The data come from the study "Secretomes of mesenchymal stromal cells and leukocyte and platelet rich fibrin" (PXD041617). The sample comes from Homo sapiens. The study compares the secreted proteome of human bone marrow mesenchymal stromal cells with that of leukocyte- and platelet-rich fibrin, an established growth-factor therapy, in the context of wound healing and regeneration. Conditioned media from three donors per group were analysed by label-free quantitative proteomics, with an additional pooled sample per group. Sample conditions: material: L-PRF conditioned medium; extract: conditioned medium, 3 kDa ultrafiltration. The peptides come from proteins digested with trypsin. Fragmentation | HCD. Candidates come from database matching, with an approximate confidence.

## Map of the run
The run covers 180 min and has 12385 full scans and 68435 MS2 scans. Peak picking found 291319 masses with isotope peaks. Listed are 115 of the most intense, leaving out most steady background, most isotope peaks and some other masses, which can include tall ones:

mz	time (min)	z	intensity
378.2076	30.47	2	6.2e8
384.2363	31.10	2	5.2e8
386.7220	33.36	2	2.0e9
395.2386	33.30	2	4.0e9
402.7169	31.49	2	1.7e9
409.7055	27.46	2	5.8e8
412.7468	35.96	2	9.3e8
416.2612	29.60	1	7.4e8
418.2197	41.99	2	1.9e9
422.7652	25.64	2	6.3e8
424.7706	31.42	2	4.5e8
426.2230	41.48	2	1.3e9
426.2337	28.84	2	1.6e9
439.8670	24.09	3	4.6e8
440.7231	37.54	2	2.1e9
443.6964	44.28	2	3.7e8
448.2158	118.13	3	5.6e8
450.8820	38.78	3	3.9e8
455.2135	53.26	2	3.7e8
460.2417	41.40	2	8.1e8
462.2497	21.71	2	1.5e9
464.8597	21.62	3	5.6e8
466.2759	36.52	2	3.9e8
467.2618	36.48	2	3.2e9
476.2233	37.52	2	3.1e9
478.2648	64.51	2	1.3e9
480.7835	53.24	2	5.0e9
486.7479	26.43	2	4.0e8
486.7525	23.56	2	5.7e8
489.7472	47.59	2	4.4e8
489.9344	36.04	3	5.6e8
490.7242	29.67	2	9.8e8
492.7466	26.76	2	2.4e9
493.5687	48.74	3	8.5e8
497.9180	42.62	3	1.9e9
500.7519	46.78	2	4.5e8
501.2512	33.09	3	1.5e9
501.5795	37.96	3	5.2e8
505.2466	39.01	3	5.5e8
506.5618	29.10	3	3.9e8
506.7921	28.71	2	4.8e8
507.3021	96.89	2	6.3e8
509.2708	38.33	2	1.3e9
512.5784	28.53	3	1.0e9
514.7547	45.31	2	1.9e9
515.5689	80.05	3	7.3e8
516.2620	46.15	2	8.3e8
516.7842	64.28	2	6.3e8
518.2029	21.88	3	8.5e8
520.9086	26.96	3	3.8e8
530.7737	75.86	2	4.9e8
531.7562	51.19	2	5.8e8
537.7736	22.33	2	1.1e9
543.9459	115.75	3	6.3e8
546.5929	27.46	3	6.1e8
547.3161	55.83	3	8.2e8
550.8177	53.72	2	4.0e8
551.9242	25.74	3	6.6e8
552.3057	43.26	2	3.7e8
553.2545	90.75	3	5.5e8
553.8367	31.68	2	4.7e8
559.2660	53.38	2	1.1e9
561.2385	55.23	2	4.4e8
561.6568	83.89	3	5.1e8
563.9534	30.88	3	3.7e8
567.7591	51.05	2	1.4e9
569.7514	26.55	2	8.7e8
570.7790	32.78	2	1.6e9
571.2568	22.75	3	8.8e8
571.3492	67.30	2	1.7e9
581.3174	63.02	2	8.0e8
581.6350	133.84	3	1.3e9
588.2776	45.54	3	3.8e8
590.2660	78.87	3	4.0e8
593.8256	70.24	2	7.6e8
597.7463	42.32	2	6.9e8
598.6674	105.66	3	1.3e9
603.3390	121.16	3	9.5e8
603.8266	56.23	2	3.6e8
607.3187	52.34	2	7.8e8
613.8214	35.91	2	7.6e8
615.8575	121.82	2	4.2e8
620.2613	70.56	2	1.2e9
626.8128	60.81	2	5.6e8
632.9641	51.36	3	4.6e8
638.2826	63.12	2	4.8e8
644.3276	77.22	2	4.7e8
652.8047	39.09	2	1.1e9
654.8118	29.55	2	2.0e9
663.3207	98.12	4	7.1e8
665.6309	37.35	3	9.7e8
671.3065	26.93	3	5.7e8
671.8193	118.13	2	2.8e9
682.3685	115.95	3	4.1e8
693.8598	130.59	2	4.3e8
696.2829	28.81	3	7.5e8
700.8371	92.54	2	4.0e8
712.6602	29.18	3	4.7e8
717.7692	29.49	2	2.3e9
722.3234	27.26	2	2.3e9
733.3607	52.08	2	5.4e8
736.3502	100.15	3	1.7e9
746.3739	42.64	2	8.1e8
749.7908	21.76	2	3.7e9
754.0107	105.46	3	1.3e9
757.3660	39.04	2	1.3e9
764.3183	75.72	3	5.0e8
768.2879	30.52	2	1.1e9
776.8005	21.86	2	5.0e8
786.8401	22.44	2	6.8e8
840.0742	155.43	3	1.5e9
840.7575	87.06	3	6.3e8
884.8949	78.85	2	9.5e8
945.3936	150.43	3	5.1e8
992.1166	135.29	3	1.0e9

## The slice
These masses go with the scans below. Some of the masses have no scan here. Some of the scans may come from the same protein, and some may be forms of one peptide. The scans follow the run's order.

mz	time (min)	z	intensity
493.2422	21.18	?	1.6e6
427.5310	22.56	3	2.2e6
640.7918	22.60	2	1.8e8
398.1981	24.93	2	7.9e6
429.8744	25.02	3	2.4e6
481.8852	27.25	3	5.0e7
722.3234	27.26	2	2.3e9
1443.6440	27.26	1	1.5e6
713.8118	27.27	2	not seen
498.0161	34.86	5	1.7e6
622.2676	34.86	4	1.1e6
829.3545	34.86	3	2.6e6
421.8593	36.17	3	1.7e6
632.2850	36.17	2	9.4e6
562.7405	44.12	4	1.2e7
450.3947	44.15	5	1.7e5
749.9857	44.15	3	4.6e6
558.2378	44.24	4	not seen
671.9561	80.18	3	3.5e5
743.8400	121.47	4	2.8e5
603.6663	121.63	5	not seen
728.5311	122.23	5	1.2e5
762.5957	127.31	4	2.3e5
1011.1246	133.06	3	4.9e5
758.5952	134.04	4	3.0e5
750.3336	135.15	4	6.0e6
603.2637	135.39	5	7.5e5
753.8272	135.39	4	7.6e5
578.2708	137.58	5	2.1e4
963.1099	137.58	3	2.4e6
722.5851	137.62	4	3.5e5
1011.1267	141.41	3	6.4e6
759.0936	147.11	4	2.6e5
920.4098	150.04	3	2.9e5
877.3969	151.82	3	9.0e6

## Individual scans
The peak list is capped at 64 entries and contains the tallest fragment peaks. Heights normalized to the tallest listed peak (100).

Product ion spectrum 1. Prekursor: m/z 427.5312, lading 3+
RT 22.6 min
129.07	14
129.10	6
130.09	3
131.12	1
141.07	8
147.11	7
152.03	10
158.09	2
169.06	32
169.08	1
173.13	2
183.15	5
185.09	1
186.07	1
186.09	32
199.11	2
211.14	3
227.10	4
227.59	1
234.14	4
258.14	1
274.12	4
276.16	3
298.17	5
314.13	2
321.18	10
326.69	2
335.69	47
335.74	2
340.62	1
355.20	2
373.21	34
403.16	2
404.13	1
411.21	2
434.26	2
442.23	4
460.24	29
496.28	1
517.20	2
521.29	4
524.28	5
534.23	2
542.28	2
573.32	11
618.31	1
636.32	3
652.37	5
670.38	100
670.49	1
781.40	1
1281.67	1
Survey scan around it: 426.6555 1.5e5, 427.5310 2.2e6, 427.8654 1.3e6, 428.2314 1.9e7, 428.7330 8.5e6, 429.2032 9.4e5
Assigned peaks:
129.10	y1-H2O
130.09	y1-NH3
147.11	y1
234.14	y2
274.12	b2
321.18	y3
403.16	b3
434.26	y4
517.20	b4
521.29	y5
618.31	y6-H2O
636.32	y6
Best match: IC(+57.02)ENQDSISSK (prob. 0.90)
From: Albumin (ALB, P02768)

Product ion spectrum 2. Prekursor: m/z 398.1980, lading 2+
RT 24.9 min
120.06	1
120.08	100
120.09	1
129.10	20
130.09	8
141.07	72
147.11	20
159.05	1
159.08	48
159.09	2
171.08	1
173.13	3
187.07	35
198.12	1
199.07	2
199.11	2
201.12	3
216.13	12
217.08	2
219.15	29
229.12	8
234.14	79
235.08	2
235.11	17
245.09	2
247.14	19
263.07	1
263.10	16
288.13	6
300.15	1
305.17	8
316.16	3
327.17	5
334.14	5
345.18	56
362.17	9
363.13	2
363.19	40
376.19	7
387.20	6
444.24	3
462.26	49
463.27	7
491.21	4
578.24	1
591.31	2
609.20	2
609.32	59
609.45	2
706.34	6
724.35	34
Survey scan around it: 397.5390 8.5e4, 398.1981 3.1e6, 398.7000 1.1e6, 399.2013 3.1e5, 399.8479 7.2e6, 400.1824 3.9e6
Assigned peaks:
120.08	imm. F
129.10	y1-H2O
130.09	y1-NH3
147.11	y1
159.08	a2
187.07	b2
199.07	ES-H2O internal
201.12	VE-CO internal
216.13	y2-H2O
217.08	ES internal
219.15	FV-CO internal
229.12	VE internal
234.14	y2
235.11	DF-CO internal
247.14	FV internal
263.10	DF internal
305.17	y5^2
334.14	b3
345.18	y3-H2O
362.17	DFV internal
363.19	y3
376.19	FVE internal
444.24	y4-H2O
462.26	y4
591.31	y5-H2O
609.32	y5
706.34	y6-H2O
724.35	y6
Best match: ADFVESK (prob. 0.99)
From: Albumin (ALB, P02768)

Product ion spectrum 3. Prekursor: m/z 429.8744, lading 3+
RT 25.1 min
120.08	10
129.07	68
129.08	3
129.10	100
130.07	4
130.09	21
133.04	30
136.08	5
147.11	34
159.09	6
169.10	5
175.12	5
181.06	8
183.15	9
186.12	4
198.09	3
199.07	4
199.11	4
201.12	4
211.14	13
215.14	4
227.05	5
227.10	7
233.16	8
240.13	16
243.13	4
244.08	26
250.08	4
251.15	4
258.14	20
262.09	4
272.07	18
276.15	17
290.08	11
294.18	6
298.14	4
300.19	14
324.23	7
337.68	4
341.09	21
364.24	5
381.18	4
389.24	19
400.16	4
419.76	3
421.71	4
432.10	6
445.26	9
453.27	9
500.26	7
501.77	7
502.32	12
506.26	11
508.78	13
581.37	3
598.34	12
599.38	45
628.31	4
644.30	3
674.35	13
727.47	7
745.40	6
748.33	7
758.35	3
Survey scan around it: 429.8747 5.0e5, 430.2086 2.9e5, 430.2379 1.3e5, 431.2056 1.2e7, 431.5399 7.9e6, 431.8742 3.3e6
Assigned peaks:
129.10	y1-H2O
130.07	y2-NH3^2
130.09	y1-NH3
133.04	imm. C(cam)
147.11	y1
244.08	a2
258.14	y2-H2O
272.07	b2
276.15	y2
300.19	y5^2
324.23	PLL internal
364.24	y6^2
389.24	y3
419.76	y7-H2O^2
432.10	b3
453.27	PLLE internal
500.26	y8-NH3^2
502.32	y4
508.78	y8^2
581.37	y5-H2O
599.38	y5
727.47	y6
Best match: (-18.01)-EC(+57.02)C(+57.02)EKPLLEK (prob. 0.75) / another sequence or form (prob. 0.25)
From: Albumin (ALB, P02768), if the peptide is right

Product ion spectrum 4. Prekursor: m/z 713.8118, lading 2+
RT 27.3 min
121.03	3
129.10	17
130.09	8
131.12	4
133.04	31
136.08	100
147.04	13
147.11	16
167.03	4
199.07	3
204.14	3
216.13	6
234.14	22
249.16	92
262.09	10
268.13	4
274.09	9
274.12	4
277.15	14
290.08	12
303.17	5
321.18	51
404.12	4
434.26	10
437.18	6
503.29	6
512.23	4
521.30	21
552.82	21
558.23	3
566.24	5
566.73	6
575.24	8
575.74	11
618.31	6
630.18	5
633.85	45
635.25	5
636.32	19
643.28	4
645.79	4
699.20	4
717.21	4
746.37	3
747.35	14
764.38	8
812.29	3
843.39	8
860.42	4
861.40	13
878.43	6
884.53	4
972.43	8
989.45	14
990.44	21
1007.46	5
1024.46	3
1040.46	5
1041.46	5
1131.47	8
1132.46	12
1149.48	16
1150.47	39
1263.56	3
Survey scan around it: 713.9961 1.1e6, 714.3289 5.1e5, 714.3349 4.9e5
Relative to scan 1, the neutral mass is about 146.04 Da heavier. The peaks in common include that scan's y1, y2, y3, y4, y5 and y6.
Assigned peaks:
129.10	y1-H2O
130.09	y1-NH3
133.04	imm. C(cam)
136.08	imm. Y
147.11	y1
216.13	y2-H2O
234.14	y2
249.16	a2
262.09	C(+57.02)E-CO internal
274.12	IC(+57.02) internal
277.15	b2
290.08	C(+57.02)E internal
303.17	y3-H2O
321.18	y3
434.26	y4
437.18	b3
503.29	y5-H2O
521.30	y5
566.24	b4
566.73	y10-H2O^2
575.74	y10^2
618.31	y6-H2O
636.32	y6
746.37	y7-H2O
747.35	y7-NH3
764.38	y7
843.39	y8-H2O
861.40	y8
972.43	y9-H2O
990.44	y9
1132.46	y10-H2O
1150.47	y10
1263.56	y11
Best match: YIC(+57.02)EN(-17.03)QDSISSK (prob. 0.75) / another sequence or form (prob. 0.25)
From: Albumin (ALB, P02768), if the peptide is right

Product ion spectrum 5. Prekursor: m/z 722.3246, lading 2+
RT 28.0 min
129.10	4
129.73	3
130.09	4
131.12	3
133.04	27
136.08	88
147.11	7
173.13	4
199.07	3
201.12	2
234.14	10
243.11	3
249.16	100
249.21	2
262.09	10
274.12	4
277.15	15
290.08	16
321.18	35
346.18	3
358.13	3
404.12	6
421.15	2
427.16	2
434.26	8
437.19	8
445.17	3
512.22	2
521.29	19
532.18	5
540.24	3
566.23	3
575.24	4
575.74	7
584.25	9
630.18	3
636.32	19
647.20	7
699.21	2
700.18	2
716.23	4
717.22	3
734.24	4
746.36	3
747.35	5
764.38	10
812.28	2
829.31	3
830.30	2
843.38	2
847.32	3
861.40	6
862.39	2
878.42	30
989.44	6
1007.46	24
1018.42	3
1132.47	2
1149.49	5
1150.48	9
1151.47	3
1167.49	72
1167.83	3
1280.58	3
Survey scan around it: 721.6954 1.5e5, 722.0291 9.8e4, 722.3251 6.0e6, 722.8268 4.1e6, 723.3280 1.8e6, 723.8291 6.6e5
Compared with scan 1, this peptide measures about 163.06 Da heavier. Shared peaks include scan 1's y1, y2, y3, y4, y5 and y6. Moved by the same mass: that scan's b2 to 437.19 (b3 here), b3 to 566.23 (b4 here).
Assigned peaks:
129.10	y1-H2O
130.09	y1-NH3
133.04	imm. C(cam)
136.08	imm. Y
147.11	y1
173.13	SI-CO internal
201.12	SI internal
234.14	y2
243.11	NQ internal
249.16	a2
262.09	C(+57.02)E-CO internal
274.12	IC(+57.02) internal
277.15	b2
290.08	C(+57.02)E internal
321.18	y3
358.13	NQD internal
404.12	C(+57.02)EN internal
434.26	y4
437.19	b3
445.17	NQDS internal
521.29	y5
532.18	C(+57.02)ENQ internal
566.23	b4
575.24	y10-H2O^2
575.74	y10-NH3^2
584.25	y10^2
636.32	y6
746.36	y7-H2O
747.35	y7-NH3
764.38	y7
861.40	y8-NH3
878.42	y8
1007.46	y9
1149.49	y10-H2O
1167.49	y10
1280.58	y11
Best match: YIC(+57.02)ENQDSISSK (prob. 0.99)
From: Albumin (ALB, P02768)

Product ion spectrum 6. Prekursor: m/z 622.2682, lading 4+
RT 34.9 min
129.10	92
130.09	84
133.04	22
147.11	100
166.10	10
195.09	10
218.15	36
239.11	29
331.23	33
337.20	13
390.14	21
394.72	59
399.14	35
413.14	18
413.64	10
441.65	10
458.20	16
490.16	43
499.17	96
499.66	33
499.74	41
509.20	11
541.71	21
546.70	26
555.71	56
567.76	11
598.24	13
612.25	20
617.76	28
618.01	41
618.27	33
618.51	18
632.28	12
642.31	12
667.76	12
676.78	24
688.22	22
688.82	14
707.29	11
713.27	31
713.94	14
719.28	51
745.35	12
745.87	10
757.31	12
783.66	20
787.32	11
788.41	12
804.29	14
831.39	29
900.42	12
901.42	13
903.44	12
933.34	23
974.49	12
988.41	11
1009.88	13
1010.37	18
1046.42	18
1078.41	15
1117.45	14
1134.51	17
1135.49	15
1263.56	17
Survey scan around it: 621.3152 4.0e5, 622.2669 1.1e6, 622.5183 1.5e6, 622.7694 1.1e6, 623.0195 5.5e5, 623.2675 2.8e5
Assigned peaks:
129.10	y1-H2O
130.09	y1-NH3
133.04	imm. C(cam)
147.11	y1
195.09	HG internal
218.15	y2
239.11	b2
331.23	y3
337.20	y6^2
394.72	y7^2
413.14	b6^2
441.65	b7^2
458.20	ADDR internal
490.16	b8-H2O^2
499.17	b8^2
546.70	b9-H2O^2
555.71	b9^2
567.76	y10^2
612.25	b10^2
617.76	prec-H2O^4
618.01	prec-NH3^4
618.27	prec-NH3^4 isotope
632.28	y11^2
667.76	b11-H2O^2
676.78	b11^2
688.22	b5
688.82	y12^2
719.28	b18^3
745.35	y13^2
783.66	y20^3
831.39	y15^2
903.44	y8
974.49	y9
1078.41	b18^2
1134.51	y10
1263.56	y11
Best match: HTEC(+57.02)C(+57.02)HGDLLEC(+57.02)ADDRADLAK (prob. 0.99)
From: Albumin (ALB, P02768)

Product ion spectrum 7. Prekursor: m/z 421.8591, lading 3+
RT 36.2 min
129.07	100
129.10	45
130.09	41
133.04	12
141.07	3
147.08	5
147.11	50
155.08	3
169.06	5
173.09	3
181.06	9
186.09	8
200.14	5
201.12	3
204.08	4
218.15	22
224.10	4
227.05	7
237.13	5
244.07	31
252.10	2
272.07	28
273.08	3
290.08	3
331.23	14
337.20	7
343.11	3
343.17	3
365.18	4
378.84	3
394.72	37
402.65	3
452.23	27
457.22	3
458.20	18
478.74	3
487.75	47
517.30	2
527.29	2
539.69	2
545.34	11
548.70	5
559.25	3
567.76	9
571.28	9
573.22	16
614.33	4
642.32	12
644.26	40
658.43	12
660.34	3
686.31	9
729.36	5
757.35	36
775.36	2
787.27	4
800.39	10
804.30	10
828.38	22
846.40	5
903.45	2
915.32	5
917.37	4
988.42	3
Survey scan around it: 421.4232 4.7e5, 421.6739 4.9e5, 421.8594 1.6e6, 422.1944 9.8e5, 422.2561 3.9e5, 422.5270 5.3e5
Compared with scan 6, this peptide measures about 1222.49 Da lighter. Recurring here: that scan's y1, y2, y3, y6^2, y7^2, y8 and y10^2.
Assigned peaks:
129.10	y1-H2O
130.09	y1-NH3
133.04	imm. C(cam)
147.11	y1
200.14	y2-H2O
201.12	y2-NH3
218.15	y2
272.07	b2-H2O
290.08	b2
331.23	y3
337.20	y6^2
378.84	y10^3
394.72	y7^2
452.23	y8^2
458.20	ADDR internal
478.74	y9-H2O^2
487.75	y9^2
517.30	y5
559.25	y10-NH3^2
567.76	y10^2
903.45	y8
915.32	b8-H2O
Best match: EC(+57.02)ADDRADLAK (prob. 0.99)
From: Albumin (ALB, P02768)

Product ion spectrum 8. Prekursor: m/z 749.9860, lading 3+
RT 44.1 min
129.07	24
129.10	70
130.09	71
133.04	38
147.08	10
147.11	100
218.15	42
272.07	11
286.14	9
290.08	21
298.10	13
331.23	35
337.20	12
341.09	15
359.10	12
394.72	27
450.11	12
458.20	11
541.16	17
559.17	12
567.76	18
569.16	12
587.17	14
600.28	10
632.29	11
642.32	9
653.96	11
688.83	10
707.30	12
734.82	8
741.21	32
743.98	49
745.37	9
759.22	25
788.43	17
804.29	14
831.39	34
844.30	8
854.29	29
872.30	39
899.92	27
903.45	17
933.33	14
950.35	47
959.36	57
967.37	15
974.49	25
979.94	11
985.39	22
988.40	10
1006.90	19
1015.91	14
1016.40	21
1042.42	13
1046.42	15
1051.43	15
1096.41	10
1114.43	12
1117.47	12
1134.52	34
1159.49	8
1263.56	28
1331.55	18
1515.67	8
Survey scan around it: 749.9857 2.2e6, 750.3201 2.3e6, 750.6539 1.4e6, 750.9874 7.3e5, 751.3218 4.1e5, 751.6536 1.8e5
Compared with scan 6, the neutral mass is about 238.11 Da lighter. Recurring here: that scan's y9, y10, y10^2, y11, y11^2, y12^2, y13^2 and y15^2. Shifted by that mass, divided by the ion's charge: that scan's b5 to 450.11 (b3 here), b18^2 to 959.36 (b16^2 here).
Assigned peaks:
129.10	y1-H2O
130.09	y1-NH3
133.04	imm. C(cam)
147.11	y1
218.15	y2
272.07	b2-H2O
286.14	GDL internal
290.08	b2
298.10	C(+57.02)H internal
331.23	y3
337.20	y6^2
394.72	y7^2
450.11	b3
458.20	ADDR internal
559.17	a4
567.76	y10^2
569.16	b4-H2O
587.17	b4
600.28	y16^3
632.29	y11^2
688.83	y12^2
741.21	b6-H2O
743.98	prec-H2O^3
745.37	y13^2
759.22	b6
788.43	y7
831.39	y15^2
854.29	b7-H2O
872.30	b7
899.92	y16^2
903.45	y8
950.35	b16-H2O^2
959.36	b16^2
967.37	b8-H2O
974.49	y9
979.94	y17^2
985.39	b8
1006.90	b17-H2O^2
1015.91	b17^2
1016.40	b17^2 isotope
1042.42	b18-H2O^2
1051.43	b18^2
1096.41	b9-H2O
1114.43	b9
1134.52	y10
1263.56	y11
Best match: EC(+57.02)C(+57.02)HGDLLEC(+57.02)ADDRADLAK (prob. 0.99)
From: Albumin (ALB, P02768)

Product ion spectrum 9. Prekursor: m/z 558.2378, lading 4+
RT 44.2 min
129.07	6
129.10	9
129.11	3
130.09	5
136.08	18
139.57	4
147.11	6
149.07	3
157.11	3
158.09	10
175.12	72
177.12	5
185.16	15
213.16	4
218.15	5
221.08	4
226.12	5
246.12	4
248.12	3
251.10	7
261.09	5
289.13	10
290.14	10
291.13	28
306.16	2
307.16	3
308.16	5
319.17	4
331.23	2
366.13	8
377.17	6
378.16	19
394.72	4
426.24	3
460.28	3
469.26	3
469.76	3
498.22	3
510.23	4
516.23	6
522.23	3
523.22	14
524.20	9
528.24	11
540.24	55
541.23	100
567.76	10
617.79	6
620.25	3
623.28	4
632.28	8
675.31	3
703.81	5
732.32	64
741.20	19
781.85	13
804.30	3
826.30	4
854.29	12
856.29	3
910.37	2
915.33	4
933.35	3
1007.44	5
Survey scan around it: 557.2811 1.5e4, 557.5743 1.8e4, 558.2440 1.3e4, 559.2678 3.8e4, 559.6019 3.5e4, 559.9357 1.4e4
Assigned peaks:
129.10	y1-H2O
129.11	imm. R
130.09	y1-NH3
147.11	y1
218.15	y2
331.23	y3
394.72	y7^2
567.76	y10^2
623.28	y11-H2O^2
632.28	y11^2
741.20	b6
826.30	a7
854.29	b7
Best match: (-18.01)-EC(+57.02)C(+57.02)HGDLLEC(+57.02)ADDRADLAK (prob. 0.35) / another sequence or form (prob. 0.65)
From: Albumin (ALB, P02768), if the peptide is right

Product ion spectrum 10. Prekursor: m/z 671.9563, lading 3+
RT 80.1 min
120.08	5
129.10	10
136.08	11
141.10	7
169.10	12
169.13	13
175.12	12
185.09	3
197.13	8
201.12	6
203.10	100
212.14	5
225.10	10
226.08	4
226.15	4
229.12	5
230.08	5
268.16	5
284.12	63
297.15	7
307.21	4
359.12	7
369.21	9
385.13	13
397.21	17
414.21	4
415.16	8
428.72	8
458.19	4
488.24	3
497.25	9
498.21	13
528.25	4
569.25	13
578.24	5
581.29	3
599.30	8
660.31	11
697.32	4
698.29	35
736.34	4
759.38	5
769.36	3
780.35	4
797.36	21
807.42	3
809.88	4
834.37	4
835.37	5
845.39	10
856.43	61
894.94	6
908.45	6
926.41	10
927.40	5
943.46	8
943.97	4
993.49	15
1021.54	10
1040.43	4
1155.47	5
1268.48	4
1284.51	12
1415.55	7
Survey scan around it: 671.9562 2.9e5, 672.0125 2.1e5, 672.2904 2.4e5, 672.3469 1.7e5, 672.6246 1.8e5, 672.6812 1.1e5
Assigned peaks:
185.09	y2-H2O
203.10	y2
225.10	b2
284.12	PAD internal
359.12	END internal
385.13	b3
397.21	PADL internal
415.16	MPAD internal
458.19	VEND internal
498.21	b4
569.25	b5
578.24	b10^2
581.29	y6-H2O
599.30	y6
698.29	b6
769.36	a7
797.36	b7
926.41	b8
1040.43	b9
1155.47	b10
1284.51	b11
1415.55	b12
Best match: SHC(+57.02)IAEVENDEMPADLPS (prob. 0.99)
From: Albumin (ALB, P02768)

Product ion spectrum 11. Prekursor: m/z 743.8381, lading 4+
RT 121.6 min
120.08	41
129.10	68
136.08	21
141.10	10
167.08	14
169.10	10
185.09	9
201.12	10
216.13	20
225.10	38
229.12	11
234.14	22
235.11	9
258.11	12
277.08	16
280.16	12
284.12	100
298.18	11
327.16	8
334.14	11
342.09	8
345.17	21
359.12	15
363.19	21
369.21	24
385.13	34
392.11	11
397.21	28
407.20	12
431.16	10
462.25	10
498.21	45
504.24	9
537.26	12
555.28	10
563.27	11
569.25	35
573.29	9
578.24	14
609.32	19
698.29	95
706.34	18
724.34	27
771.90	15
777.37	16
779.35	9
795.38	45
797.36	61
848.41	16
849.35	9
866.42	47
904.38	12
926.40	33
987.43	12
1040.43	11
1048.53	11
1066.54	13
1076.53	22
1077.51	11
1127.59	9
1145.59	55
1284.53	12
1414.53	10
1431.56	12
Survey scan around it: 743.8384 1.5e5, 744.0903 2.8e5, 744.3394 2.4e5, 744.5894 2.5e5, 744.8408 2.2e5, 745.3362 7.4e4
Against scan 10, this peptide measures about 958.48 Da heavier. The peaks in common include scan 10's b4, b5, b6, b7, b8, b9, b10^2 and b11.
Assigned peaks:
120.08	imm. F
129.10	y1-H2O
141.10	PA-CO internal
167.08	PS(-18.01) internal
169.10	PA internal
201.12	EV-CO internal
216.13	y2-H2O
225.10	b2
229.12	EV internal
234.14	y2
258.11	AAD internal
277.08	EM(+15.99) internal
280.16	LPS(-18.01) internal
284.12	PAD internal
334.14	ADF internal
345.17	y3-H2O
359.12	END internal
363.19	y3
385.13	b3
392.11	DEM(+15.99) internal
397.21	PADL internal
431.16	M(+15.99)PAD internal
462.25	y4
498.21	b4
537.26	PS(-18.01)LAAD internal
569.25	b5
573.29	y11^2
578.24	b10^2
609.32	y5
698.29	b6
706.34	y6-H2O
724.34	y6
777.37	y7-H2O
779.35	b7-H2O
795.38	y7
797.36	b7
848.41	y8-H2O
866.42	y8
926.40	b8
1040.43	b9
1048.53	y10
1127.59	y11-H2O
1145.59	y11
1284.53	b11
1414.53	b12-NH3
1431.56	b12
Best match: SHC(+57.02)IAEVENDEM(+15.99)PADLPS(-18.01)LAADFVESK (prob. 0.75) / another sequence or form (prob. 0.25)
From: Albumin (ALB, P02768), if the peptide is right

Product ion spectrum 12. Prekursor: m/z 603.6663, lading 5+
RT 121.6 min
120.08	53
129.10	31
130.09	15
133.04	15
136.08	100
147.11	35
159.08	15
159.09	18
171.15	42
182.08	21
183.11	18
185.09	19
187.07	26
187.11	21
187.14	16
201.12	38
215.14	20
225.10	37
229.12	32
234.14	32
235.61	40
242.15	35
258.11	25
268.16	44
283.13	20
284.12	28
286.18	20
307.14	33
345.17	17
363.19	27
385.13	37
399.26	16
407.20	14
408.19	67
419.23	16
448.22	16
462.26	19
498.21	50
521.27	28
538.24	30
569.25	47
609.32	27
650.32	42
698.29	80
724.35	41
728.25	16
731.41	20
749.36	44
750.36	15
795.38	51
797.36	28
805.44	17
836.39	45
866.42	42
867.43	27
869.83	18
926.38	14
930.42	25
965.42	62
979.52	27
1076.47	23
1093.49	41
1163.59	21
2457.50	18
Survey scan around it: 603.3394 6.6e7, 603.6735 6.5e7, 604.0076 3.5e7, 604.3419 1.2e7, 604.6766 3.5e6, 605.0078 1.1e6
Against scan 10, this peptide measures about 1000.45 Da heavier. Recurring here: that scan's b2, b3, b4, b5, b6 and b7.
Assigned peaks:
120.08	imm. F
129.10	y1-H2O
130.09	y1-NH3
133.04	imm. C(cam)
147.11	y1
225.10	b2
234.14	y2
258.11	AAD internal
284.12	PAD internal
345.17	y3-H2O
363.19	y3
385.13	b3
462.26	y4
498.21	b4
569.25	b5
609.32	y5
698.29	b6
724.35	y6
728.25	b12^2
795.38	y7
797.36	b7
866.42	y8
869.83	b15^2
930.42	y17^2
979.52	y9
1163.59	y11
Best match: SHC(+57.02)IAEVENDEM(+15.99)PADLPSLAADFVESK and an aluminium ion in place of three protons (+23.958 Da), position not fixed by the fragments (prob. 0.90)
From: Albumin (ALB, P02768)

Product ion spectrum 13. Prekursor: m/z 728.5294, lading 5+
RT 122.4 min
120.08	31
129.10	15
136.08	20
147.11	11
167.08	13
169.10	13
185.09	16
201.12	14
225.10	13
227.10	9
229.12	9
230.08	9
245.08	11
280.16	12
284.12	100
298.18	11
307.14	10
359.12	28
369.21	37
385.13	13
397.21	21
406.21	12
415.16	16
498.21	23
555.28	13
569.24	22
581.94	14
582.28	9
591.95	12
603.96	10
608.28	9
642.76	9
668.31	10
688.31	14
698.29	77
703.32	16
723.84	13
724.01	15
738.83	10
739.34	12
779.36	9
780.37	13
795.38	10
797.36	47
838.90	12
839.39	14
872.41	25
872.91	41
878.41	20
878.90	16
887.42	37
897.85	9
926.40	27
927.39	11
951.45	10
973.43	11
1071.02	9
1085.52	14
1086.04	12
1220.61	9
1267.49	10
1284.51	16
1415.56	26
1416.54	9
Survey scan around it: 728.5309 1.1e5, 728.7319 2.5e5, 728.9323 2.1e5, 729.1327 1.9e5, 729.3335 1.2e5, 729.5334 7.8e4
Assigned peaks:
120.08	imm. F
129.10	y1-H2O
147.11	y1
225.10	b2
280.16	LPS-H2O internal
284.12	PAD internal
298.18	LPS internal
307.14	y2
359.12	END internal
369.21	PSLA internal
385.13	b3
397.21	PADL internal
406.21	y3
415.16	MPAD internal
498.21	b4
555.28	PSLAAD internal
569.24	b5
642.76	b11^2
698.29	b6
779.36	b7-H2O
797.36	b7
897.85	b16-NH3^2
926.40	b8
1085.52	y28^3
1267.49	b11-NH3
1284.51	b11
1415.56	b12
Best match: SHC(+57.02)IAEVENDEMPADLPSLAADFVESK(+162.05)DVC(+57.02)K (prob. 0.40) / another sequence or form (prob. 0.60)
From: Albumin (ALB, P02768), if the peptide is right

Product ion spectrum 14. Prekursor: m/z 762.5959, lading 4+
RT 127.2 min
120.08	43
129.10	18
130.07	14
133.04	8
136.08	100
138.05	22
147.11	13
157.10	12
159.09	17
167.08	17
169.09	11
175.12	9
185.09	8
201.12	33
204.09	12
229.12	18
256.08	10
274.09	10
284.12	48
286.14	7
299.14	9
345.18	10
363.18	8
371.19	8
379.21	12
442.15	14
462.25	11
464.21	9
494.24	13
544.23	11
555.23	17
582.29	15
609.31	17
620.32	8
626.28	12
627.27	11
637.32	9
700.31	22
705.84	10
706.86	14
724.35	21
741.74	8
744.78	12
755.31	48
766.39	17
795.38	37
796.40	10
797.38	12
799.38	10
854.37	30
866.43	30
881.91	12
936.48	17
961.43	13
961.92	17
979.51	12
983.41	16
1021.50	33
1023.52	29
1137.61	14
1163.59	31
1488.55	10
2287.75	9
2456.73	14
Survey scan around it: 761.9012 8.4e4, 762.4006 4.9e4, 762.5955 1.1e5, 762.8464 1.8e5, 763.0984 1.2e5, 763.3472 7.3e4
Against scan 12, this peptide measures about 33.06 Da heavier. Shared peaks include scan 12's y3, y4, y5, y6, y7, y8, y9 and y11. Shifted by that mass, divided by the ion's charge: that scan's b12^2 to 744.78.
Assigned peaks:
120.08	imm. F
129.10	y1-H2O
133.04	imm. C(cam)
147.11	y1
284.12	PAD internal
345.18	y3-H2O
363.18	y3
371.19	LAAD internal
442.15	b3
462.25	y4
555.23	b4
582.29	y11^2
609.31	y5
626.28	b5
724.35	y6
744.78	b12^2
755.31	b6
795.38	y7
854.37	b7
866.43	y8
979.51	y9
983.41	b8
1163.59	y11
1488.55	b12
Best match: (+57.02)-SHC(+57.02)IAEVENDEM(+15.99)PADLPSLAADFVESK (prob. 0.60) / SH(+57.02)C(+57.02)IAEVENDEM(+15.99)PADLPSLAADFVESK (prob. 0.15) / another sequence or form (prob. 0.25)
From: Albumin (ALB, P02768), if the peptide is right

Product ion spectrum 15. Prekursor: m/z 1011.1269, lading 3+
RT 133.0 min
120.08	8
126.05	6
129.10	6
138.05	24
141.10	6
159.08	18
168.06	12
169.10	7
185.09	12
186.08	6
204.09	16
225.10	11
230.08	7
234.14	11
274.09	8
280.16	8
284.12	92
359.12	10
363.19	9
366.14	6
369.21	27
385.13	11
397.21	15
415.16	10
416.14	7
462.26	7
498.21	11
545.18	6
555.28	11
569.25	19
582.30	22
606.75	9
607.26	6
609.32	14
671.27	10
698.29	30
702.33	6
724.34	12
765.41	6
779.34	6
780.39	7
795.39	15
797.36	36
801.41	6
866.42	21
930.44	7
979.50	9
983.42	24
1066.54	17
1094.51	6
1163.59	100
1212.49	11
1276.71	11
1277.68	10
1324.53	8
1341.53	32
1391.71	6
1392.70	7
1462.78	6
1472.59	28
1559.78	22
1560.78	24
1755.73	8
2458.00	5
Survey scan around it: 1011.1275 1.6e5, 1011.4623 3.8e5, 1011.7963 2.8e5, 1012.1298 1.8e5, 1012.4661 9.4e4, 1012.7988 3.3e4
Against scan 10, the neutral mass is about 1017.51 Da heavier. Shared peaks include that scan's b2, b3, b4, b5, b6 and b7.
Assigned peaks:
120.08	imm. F
129.10	y1-H2O
141.10	PA-CO internal
169.10	PA internal
185.09	PS internal
225.10	b2
230.08	ND internal
234.14	y2
284.12	PAD internal
359.12	NDE internal
363.19	y3
369.21	PSLA internal
385.13	b3
397.21	PADL internal
415.16	MPAD internal
416.14	E(+57.02)ND internal
462.26	y4
498.21	b4
545.18	E(+57.02)NDE internal
555.28	PSLAAD internal
569.25	b5
582.30	y11^2
606.75	b10^2
609.32	y5
671.27	b11^2
698.29	b6
724.34	y6
779.34	b7-H2O
780.39	y15^2
795.39	y7
797.36	b7
866.42	y8
979.50	y9
983.42	b8
1066.54	y10
1163.59	y11
1212.49	b10
1324.53	b11-NH3
1341.53	b11
1391.71	y13
1472.59	b12
1559.78	y15
1560.78	y15 isotope
Best match: SHC(+57.02)IAEVE(+57.02)NDEMPADLPSLAADFVESK (prob. 0.75) / another sequence or form (prob. 0.25)
From: Albumin (ALB, P02768), if the peptide is right

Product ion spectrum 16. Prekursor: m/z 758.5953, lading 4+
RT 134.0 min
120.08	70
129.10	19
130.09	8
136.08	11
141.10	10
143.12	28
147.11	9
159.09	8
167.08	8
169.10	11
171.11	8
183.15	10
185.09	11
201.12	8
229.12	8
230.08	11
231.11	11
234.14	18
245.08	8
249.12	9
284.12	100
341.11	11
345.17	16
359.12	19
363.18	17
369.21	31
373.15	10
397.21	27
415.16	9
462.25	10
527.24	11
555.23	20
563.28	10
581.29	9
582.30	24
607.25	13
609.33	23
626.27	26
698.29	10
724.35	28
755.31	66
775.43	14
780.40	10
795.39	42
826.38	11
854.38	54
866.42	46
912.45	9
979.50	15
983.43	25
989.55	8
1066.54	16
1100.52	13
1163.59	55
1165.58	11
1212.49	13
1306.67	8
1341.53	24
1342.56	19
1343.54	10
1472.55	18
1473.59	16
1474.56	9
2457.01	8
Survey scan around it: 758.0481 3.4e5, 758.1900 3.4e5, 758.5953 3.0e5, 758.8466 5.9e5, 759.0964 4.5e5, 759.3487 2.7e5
Assigned peaks:
120.08	imm. F
129.10	y1-H2O
130.09	y1-NH3
141.10	PA-CO internal
147.11	y1
167.08	PS-H2O internal
169.10	PA internal
185.09	PS internal
201.12	SL internal
229.12	EV internal
230.08	ND internal
234.14	y2
245.08	DE internal
284.12	PAD internal
341.11	END-H2O internal
345.17	y3-H2O
359.12	END internal
363.18	y3
369.21	PSLA internal
397.21	PADL internal
415.16	MPAD internal
462.25	y4
581.29	PADLPS internal
582.30	y11^2
609.33	y5
626.27	b5
724.35	y6
755.31	b6
780.40	y15^2
795.39	y7
826.38	a7
854.38	b7
866.42	y8
979.50	y9
983.43	b8
1066.54	y10
1163.59	y11
1212.49	b10
1341.53	b11
Best match: (+57.02)-SHC(+57.02)IAEVENDEMPADLPSLAADFVESK (prob. 0.40) / SH(+57.02)C(+57.02)IAEVENDEMPADLPSLAADFVESK (prob. 0.30) / another sequence or form (prob. 0.30)
From: Albumin (ALB, P02768), if the peptide is right

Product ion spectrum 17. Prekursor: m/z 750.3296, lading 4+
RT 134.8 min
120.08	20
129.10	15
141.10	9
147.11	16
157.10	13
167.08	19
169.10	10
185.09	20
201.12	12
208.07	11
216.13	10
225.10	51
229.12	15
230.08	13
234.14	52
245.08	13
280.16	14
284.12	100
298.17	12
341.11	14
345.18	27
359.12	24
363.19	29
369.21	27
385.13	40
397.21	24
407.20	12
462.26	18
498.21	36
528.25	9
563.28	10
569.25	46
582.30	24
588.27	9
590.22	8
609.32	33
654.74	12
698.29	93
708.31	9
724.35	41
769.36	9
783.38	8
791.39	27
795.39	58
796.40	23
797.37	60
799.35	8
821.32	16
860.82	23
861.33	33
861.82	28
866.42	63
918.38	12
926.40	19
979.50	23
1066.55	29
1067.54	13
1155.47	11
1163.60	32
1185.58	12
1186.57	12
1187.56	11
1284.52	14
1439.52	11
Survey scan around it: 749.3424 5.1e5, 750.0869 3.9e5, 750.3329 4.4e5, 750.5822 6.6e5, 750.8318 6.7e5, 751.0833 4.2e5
Relative to scan 12, the neutral mass is about 16.01 Da lighter. The peaks in common include scan 12's y3, y4, y5, y6, y7, y8, y9 and y11. Moved by the same mass, divided by the ion's charge: that scan's b15^2 to 861.82.
Assigned peaks:
120.08	imm. F
129.10	y1-H2O
141.10	PA-CO internal
147.11	y1
157.10	PS-CO internal
167.08	PS-H2O internal
169.10	PA internal
185.09	PS internal
201.12	SL internal
216.13	y2-H2O
225.10	b2
229.12	EV internal
230.08	ND internal
234.14	y2
280.16	LPS-H2O internal
284.12	PAD internal
298.17	LPS internal
341.11	END-H2O internal
345.18	y3-H2O
359.12	END internal
363.19	y3
369.21	PSLA internal
385.13	b3
397.21	PADL internal
462.26	y4
498.21	b4
569.25	b5
582.30	y11^2
609.32	y5
654.74	b11^2
698.29	b6
724.35	y6
769.36	a7
795.39	y7
797.37	b7
861.82	b15^2
866.42	y8
926.40	b8
979.50	y9
1066.55	y10
1155.47	b10
1163.60	y11
1439.52	b12
Best match: SHC(+57.02)IAEVENDEMPADLPSLAADFVESK + an aluminium ion in place of three protons (+23.958 Da) (site open) (prob. 0.90)
From: Albumin (ALB, P02768)

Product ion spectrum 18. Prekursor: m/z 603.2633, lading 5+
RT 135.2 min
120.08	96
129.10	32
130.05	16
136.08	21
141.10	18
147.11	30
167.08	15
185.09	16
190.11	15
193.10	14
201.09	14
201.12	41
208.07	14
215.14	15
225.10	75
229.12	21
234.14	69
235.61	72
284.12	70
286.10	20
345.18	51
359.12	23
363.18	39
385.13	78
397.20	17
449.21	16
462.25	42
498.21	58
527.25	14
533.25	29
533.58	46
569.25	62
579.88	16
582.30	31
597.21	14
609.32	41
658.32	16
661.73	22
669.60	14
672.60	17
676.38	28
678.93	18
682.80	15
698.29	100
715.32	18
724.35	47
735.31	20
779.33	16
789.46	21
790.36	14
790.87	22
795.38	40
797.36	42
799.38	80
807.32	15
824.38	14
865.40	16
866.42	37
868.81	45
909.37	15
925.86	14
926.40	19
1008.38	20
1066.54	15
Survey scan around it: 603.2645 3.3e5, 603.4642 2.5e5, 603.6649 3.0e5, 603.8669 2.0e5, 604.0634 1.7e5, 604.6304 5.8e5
Compared with scan 17, the neutral mass is about 13.99 Da heavier. Shared peaks include scan 17's y3, y4, y5, y6, y7, y8, y10 and y11^2. Moved by the same mass, divided by the ion's charge: scan 17's b15^2 to 868.81.
Assigned peaks:
120.08	imm. F
129.10	y1-H2O
147.11	y1
167.08	PS-H2O internal
185.09	PS internal
201.09	AE internal
201.12	SL internal
225.10	b2
229.12	EV internal
234.14	y2
345.18	y3-H2O
359.12	END internal
363.18	y3
385.13	b3
462.25	y4
498.21	b4
569.25	b5
582.30	y11^2
609.32	y5
698.29	b6
715.32	y13^2
724.35	y6
790.36	y15-H2O^2
790.87	y15-NH3^2
795.38	y7
797.36	b7
799.38	y15^2
866.42	y8
868.81	b15^2
926.40	b8
1008.38	b18-H2O^2
1066.54	y10
Best match: SHC(+57.02)IAEVENDEMPADLPSLAADFVESK plus a calcium ion in place of two protons (+37.947 Da), site not determined (prob. 0.90)
From: Albumin (ALB, P02768)

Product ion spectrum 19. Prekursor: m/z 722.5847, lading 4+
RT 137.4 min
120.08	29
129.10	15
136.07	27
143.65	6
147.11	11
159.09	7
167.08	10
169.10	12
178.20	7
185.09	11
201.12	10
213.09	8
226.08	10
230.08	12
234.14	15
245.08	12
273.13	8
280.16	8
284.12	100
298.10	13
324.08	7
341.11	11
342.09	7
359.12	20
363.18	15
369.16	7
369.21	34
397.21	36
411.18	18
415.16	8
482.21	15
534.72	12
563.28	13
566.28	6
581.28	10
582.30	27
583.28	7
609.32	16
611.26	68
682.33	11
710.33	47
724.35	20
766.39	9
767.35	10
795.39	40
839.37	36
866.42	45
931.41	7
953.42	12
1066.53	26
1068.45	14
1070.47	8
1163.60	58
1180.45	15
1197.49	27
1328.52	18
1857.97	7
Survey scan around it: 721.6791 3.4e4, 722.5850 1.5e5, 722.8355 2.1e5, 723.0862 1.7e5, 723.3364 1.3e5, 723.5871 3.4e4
Compared with scan 2, the neutral mass is about 2091.93 Da heavier. Recurring here: that scan's y1, y2, y3, y5 and y6.
Assigned peaks:
120.08	imm. F
129.10	y1-H2O
147.11	y1
167.08	PS-H2O internal
169.10	PA internal
185.09	PS internal
201.12	SL internal
230.08	ND internal
234.14	y2
245.08	DE internal
284.12	PAD internal
298.10	b2
341.11	END-H2O internal
359.12	END internal
363.18	y3
369.21	PSLA internal
397.21	PADL internal
411.18	b3
482.21	b4
534.72	b9^2
582.30	y11^2
609.32	y5
611.26	b5
682.33	a6
710.33	b6
724.35	y6
795.39	y7
839.37	b7
866.42	y8
953.42	b8
1066.53	y10
1068.45	b9
1163.60	y11
1180.45	b10-NH3
1197.49	b10
1328.52	b11
Best match: HC(+57.02)IAEVENDEMPADLPSLAADFVESK (prob. 0.99)
From: Albumin (ALB, P02768)

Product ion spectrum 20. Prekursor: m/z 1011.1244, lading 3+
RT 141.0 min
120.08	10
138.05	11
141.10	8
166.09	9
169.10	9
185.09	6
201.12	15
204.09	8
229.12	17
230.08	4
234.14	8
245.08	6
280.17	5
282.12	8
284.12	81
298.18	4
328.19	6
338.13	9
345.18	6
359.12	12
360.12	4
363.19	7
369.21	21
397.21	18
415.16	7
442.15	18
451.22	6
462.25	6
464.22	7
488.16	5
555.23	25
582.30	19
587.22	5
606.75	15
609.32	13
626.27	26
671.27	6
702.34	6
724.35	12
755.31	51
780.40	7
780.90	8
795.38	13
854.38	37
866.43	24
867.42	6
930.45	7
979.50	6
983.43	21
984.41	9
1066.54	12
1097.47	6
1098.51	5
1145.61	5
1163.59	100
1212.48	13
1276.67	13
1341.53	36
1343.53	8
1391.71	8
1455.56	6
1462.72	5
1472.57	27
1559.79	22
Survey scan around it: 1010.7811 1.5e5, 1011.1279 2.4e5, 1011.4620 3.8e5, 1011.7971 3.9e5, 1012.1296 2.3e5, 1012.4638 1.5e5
Assigned peaks:
120.08	imm. F
141.10	PA-CO internal
169.10	PA internal
185.09	PS internal
201.12	SL internal
229.12	EV internal
230.08	ND internal
234.14	y2
245.08	DE internal
280.17	LPS-H2O internal
282.12	b2
284.12	PAD internal
298.18	LPS internal
345.18	y3-H2O
359.12	END internal
363.19	y3
369.21	PSLA internal
397.21	PADL internal
415.16	MPAD internal
442.15	b3
488.16	ENDE internal
555.23	b4
582.30	y11^2
606.75	b10^2
609.32	y5
626.27	b5
671.27	b11^2
724.35	y6
755.31	b6
780.40	y15^2
780.90	y15^2 isotope
795.38	y7
854.38	b7
866.43	y8
979.50	y9
983.43	b8
1066.54	y10
1097.47	b9
1163.59	y11
1212.48	b10
1276.67	y12
1341.53	b11
1391.71	y13
1455.56	b12-NH3
1462.72	y14
1472.57	b12
1559.79	y15
Best match: (+57.02)-SHC(+57.02)IAEVENDEMPADLPSLAADFVESK (prob. 0.45) / SH(+57.02)C(+57.02)IAEVENDEMPADLPSLAADFVESK (prob. 0.30) / another sequence or form (prob. 0.25)
From: Albumin (ALB, P02768), if the peptide is right

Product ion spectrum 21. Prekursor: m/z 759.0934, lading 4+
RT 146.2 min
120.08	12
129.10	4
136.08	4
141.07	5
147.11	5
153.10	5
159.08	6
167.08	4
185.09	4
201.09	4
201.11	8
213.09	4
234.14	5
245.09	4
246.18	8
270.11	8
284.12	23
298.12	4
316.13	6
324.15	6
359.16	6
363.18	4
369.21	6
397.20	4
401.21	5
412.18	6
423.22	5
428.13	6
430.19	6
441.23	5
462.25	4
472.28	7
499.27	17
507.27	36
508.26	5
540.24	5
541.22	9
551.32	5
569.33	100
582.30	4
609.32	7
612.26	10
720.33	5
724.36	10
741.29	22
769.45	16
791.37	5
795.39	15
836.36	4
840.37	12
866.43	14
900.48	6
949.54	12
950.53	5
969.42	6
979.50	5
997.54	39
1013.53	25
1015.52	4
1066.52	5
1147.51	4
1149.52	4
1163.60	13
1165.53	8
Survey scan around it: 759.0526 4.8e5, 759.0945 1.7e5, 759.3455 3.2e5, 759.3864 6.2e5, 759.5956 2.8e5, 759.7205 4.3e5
Compared with scan 12, this peptide measures about 19.05 Da heavier. The peaks in common include that scan's y3, y4, y5, y6, y7, y8, y9 and y11.
Assigned peaks:
120.08	imm. F
129.10	y1-H2O
147.11	y1
234.14	y2
284.12	PAD internal
316.13	M(+15.99)PA internal
363.18	y3
369.21	PSLA internal
397.20	PADL internal
428.13	b3
462.25	y4
541.22	b4
582.30	y11^2
609.32	y5
612.26	b5
724.36	y6
741.29	b6
795.39	y7
840.37	b7
866.43	y8
969.42	b8
979.50	y9
1066.52	y10
1163.60	y11
Best match: (+43.01)-SHC(+57.02)IAEVENDEM(+15.99)PADLPSLAADFVESK (prob. 0.80) / (+43.01)-SHC(+57.02)IAEVENDEMP(+15.99)ADLPSLAADFVESK (prob. 0.05)
From: Albumin (ALB, P02768)

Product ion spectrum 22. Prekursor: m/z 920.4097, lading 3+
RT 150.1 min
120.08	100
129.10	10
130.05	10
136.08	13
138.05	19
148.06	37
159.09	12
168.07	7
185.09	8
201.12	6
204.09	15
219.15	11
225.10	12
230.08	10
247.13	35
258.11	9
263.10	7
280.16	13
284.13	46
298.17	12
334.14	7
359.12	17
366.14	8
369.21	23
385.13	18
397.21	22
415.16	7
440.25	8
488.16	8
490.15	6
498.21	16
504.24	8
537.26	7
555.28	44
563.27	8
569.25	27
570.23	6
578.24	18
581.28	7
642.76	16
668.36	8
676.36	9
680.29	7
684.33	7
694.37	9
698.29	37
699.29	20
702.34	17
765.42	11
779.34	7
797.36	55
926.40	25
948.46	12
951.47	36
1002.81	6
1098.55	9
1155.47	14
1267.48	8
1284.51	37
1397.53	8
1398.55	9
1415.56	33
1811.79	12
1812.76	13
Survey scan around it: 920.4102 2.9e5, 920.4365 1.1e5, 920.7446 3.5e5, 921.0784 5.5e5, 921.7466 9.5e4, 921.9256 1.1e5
Relative to scan 10, this peptide measures about 745.36 Da heavier. Shared peaks include that scan's b5, b6, b7, b8, b10, b10^2, b11 and b12. Shifted by that mass: that scan's y2 to 948.46 (y9 here).
Assigned peaks:
120.08	imm. F
130.05	y1-H2O
148.06	y1
185.09	PS internal
201.12	SL internal
225.10	b2
230.08	ND internal
247.13	y2
258.11	AAD internal
263.10	DF internal
280.16	LPS-H2O internal
284.13	PAD internal
298.17	LPS internal
334.14	ADF internal
359.12	END internal
369.21	PSLA internal
385.13	b3
397.21	PADL internal
415.16	MPAD internal
440.25	PSLAA internal
488.16	ENDE internal
498.21	b4
555.28	PSLAAD internal
569.25	b5
578.24	b10^2
642.76	b11^2
698.29	b6
797.36	b7
926.40	b8
948.46	y9
1155.47	b10
1267.48	b11-NH3
1284.51	b11
1397.53	b12-H2O
1398.55	b12-H2O isotope
1415.56	b12
Best match: SHC(+57.02)IAEVENDEMPADLPSLAADFVE (prob. 0.99)
From: Albumin (ALB, P02768)

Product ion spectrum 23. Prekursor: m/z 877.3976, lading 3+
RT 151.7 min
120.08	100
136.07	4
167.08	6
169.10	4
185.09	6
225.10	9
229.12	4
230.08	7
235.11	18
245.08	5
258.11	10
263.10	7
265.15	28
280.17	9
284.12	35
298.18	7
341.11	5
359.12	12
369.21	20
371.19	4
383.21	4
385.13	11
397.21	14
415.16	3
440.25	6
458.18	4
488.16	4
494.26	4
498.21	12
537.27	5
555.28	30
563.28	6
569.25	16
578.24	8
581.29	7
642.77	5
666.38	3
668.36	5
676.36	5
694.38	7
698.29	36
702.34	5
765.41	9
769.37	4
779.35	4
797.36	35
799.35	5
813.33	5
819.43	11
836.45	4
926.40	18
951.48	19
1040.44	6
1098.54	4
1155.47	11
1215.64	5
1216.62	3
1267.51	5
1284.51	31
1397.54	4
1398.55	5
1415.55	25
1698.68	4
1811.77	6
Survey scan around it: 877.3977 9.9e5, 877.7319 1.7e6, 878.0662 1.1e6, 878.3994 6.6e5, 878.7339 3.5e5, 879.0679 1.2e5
Relative to scan 22, this peptide measures about 129.04 Da lighter. Shared peaks include scan 22's b6, b7, b8, b10, b10^2, b11, b11^2 and b12. Moved by the same mass: scan 22's y9 to 819.43 (y8 here).
Assigned peaks:
120.08	imm. F
167.08	PS-H2O internal
169.10	PA internal
185.09	PS internal
225.10	b2
229.12	EV internal
230.08	ND internal
235.11	DF-CO internal
245.08	DE internal
258.11	AAD internal
263.10	DF internal
265.15	y2
280.17	LPS-H2O internal
284.12	PAD internal
298.18	LPS internal
341.11	END-H2O internal
359.12	END internal
369.21	PSLA internal
371.19	LAAD internal
385.13	b3
397.21	PADL internal
415.16	MPAD internal
488.16	ENDE internal
494.26	PADLP internal
498.21	b4
555.28	PSLAAD internal
569.25	b5
578.24	b10^2
581.29	PADLPS internal
642.77	b11^2
698.29	b6
769.37	a7
779.35	b7-H2O
797.36	b7
819.43	y8
926.40	b8
1040.44	b9
1155.47	b10
1215.64	y12
1267.51	b11-NH3
1284.51	b11
1397.54	b12-H2O
1398.55	b12-NH3
1415.55	b12
1698.68	b15
1811.77	b16
Best match: SHC(+57.02)IAEVENDEMPADLPSLAADFV (prob. 0.99)
From: Albumin (ALB, P02768)

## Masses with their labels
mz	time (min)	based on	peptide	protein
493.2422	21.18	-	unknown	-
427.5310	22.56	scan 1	IC(+57.02)ENQDSISSK	ALB
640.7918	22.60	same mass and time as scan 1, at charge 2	IC(+57.02)ENQDSISSK	ALB
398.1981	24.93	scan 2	ADFVESK	ALB
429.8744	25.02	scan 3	(-18.01)-EC(+57.02)C(+57.02)EKPLLEK (uncertain)	ALB, if the peptide is right
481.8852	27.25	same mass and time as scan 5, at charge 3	YIC(+57.02)ENQDSISSK	ALB
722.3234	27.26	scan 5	YIC(+57.02)ENQDSISSK	ALB
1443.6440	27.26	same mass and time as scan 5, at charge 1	YIC(+57.02)ENQDSISSK	ALB
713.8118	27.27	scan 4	YIC(+57.02)EN(-17.03)QDSISSK (uncertain)	ALB, if the peptide is right
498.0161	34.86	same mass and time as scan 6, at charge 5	HTEC(+57.02)C(+57.02)HGDLLEC(+57.02)ADDRADLAK	ALB
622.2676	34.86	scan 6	HTEC(+57.02)C(+57.02)HGDLLEC(+57.02)ADDRADLAK	ALB
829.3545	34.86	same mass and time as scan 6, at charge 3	HTEC(+57.02)C(+57.02)HGDLLEC(+57.02)ADDRADLAK	ALB
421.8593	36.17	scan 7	EC(+57.02)ADDRADLAK	ALB
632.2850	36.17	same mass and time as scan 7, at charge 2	EC(+57.02)ADDRADLAK	ALB
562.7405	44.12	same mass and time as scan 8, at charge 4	EC(+57.02)C(+57.02)HGDLLEC(+57.02)ADDRADLAK	ALB
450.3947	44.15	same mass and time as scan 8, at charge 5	EC(+57.02)C(+57.02)HGDLLEC(+57.02)ADDRADLAK	ALB
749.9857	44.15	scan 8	EC(+57.02)C(+57.02)HGDLLEC(+57.02)ADDRADLAK	ALB
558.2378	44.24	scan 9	(-18.01)-EC(+57.02)C(+57.02)HGDLLEC(+57.02)ADDRADLAK (only a guess)	ALB, if the peptide is right
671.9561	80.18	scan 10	SHC(+57.02)IAEVENDEMPADLPS	ALB
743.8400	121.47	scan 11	SHC(+57.02)IAEVENDEM(+15.99)PADLPS(-18.01)LAADFVESK (uncertain)	ALB, if the peptide is right
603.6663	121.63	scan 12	SHC(+57.02)IAEVENDEM(+15.99)PADLPSLAADFVESK + an aluminium ion in place of three protons (+23.958 Da) (site open)	ALB
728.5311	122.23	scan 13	SHC(+57.02)IAEVENDEMPADLPSLAADFVESK(+162.05)DVC(+57.02)K (only a guess)	ALB, if the peptide is right
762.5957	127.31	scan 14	(+57.02)-SHC(+57.02)IAEVENDEM(+15.99)PADLPSLAADFVESK (uncertain)	ALB, if the peptide is right
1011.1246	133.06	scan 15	SHC(+57.02)IAEVE(+57.02)NDEMPADLPSLAADFVESK (uncertain)	ALB, if the peptide is right
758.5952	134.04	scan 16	(+57.02)-SHC(+57.02)IAEVENDEMPADLPSLAADFVESK (only a guess)	ALB, if the peptide is right
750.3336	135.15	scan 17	SHC(+57.02)IAEVENDEMPADLPSLAADFVESK with an aluminium ion in place of three protons (+23.958 Da) (unlocalised)	ALB
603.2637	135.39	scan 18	SHC(+57.02)IAEVENDEMPADLPSLAADFVESK with a calcium ion in place of two protons (+37.947 Da); the site is not settled	ALB
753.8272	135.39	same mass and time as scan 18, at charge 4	SHC(+57.02)IAEVENDEMPADLPSLAADFVESK with a calcium ion in place of two protons (+37.947 Da) (unlocalised)	ALB
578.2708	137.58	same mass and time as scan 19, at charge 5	HC(+57.02)IAEVENDEMPADLPSLAADFVESK	ALB
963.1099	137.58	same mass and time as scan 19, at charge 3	HC(+57.02)IAEVENDEMPADLPSLAADFVESK	ALB
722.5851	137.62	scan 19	HC(+57.02)IAEVENDEMPADLPSLAADFVESK	ALB
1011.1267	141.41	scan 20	(+57.02)-SHC(+57.02)IAEVENDEMPADLPSLAADFVESK (only a guess)	ALB, if the peptide is right
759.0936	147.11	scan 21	(+43.01)-SHC(+57.02)IAEVENDEM(+15.99)PADLPSLAADFVESK (site uncertain)	ALB
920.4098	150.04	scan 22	SHC(+57.02)IAEVENDEMPADLPSLAADFVE	ALB
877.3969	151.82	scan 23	SHC(+57.02)IAEVENDEMPADLPSLAADFV	ALB

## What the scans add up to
- Scans 1, 2, 5, 6, 7, 8, 10, 12, 17, 18, 19, 21, 22 and 23: 11 peptides of Albumin (ALB, P02768). These scans cover residues 266-298 and 311-337 of its 609 residues. Scans 3, 4, 9, 11, 13, 14, 15, 16 and 20 may belong here too.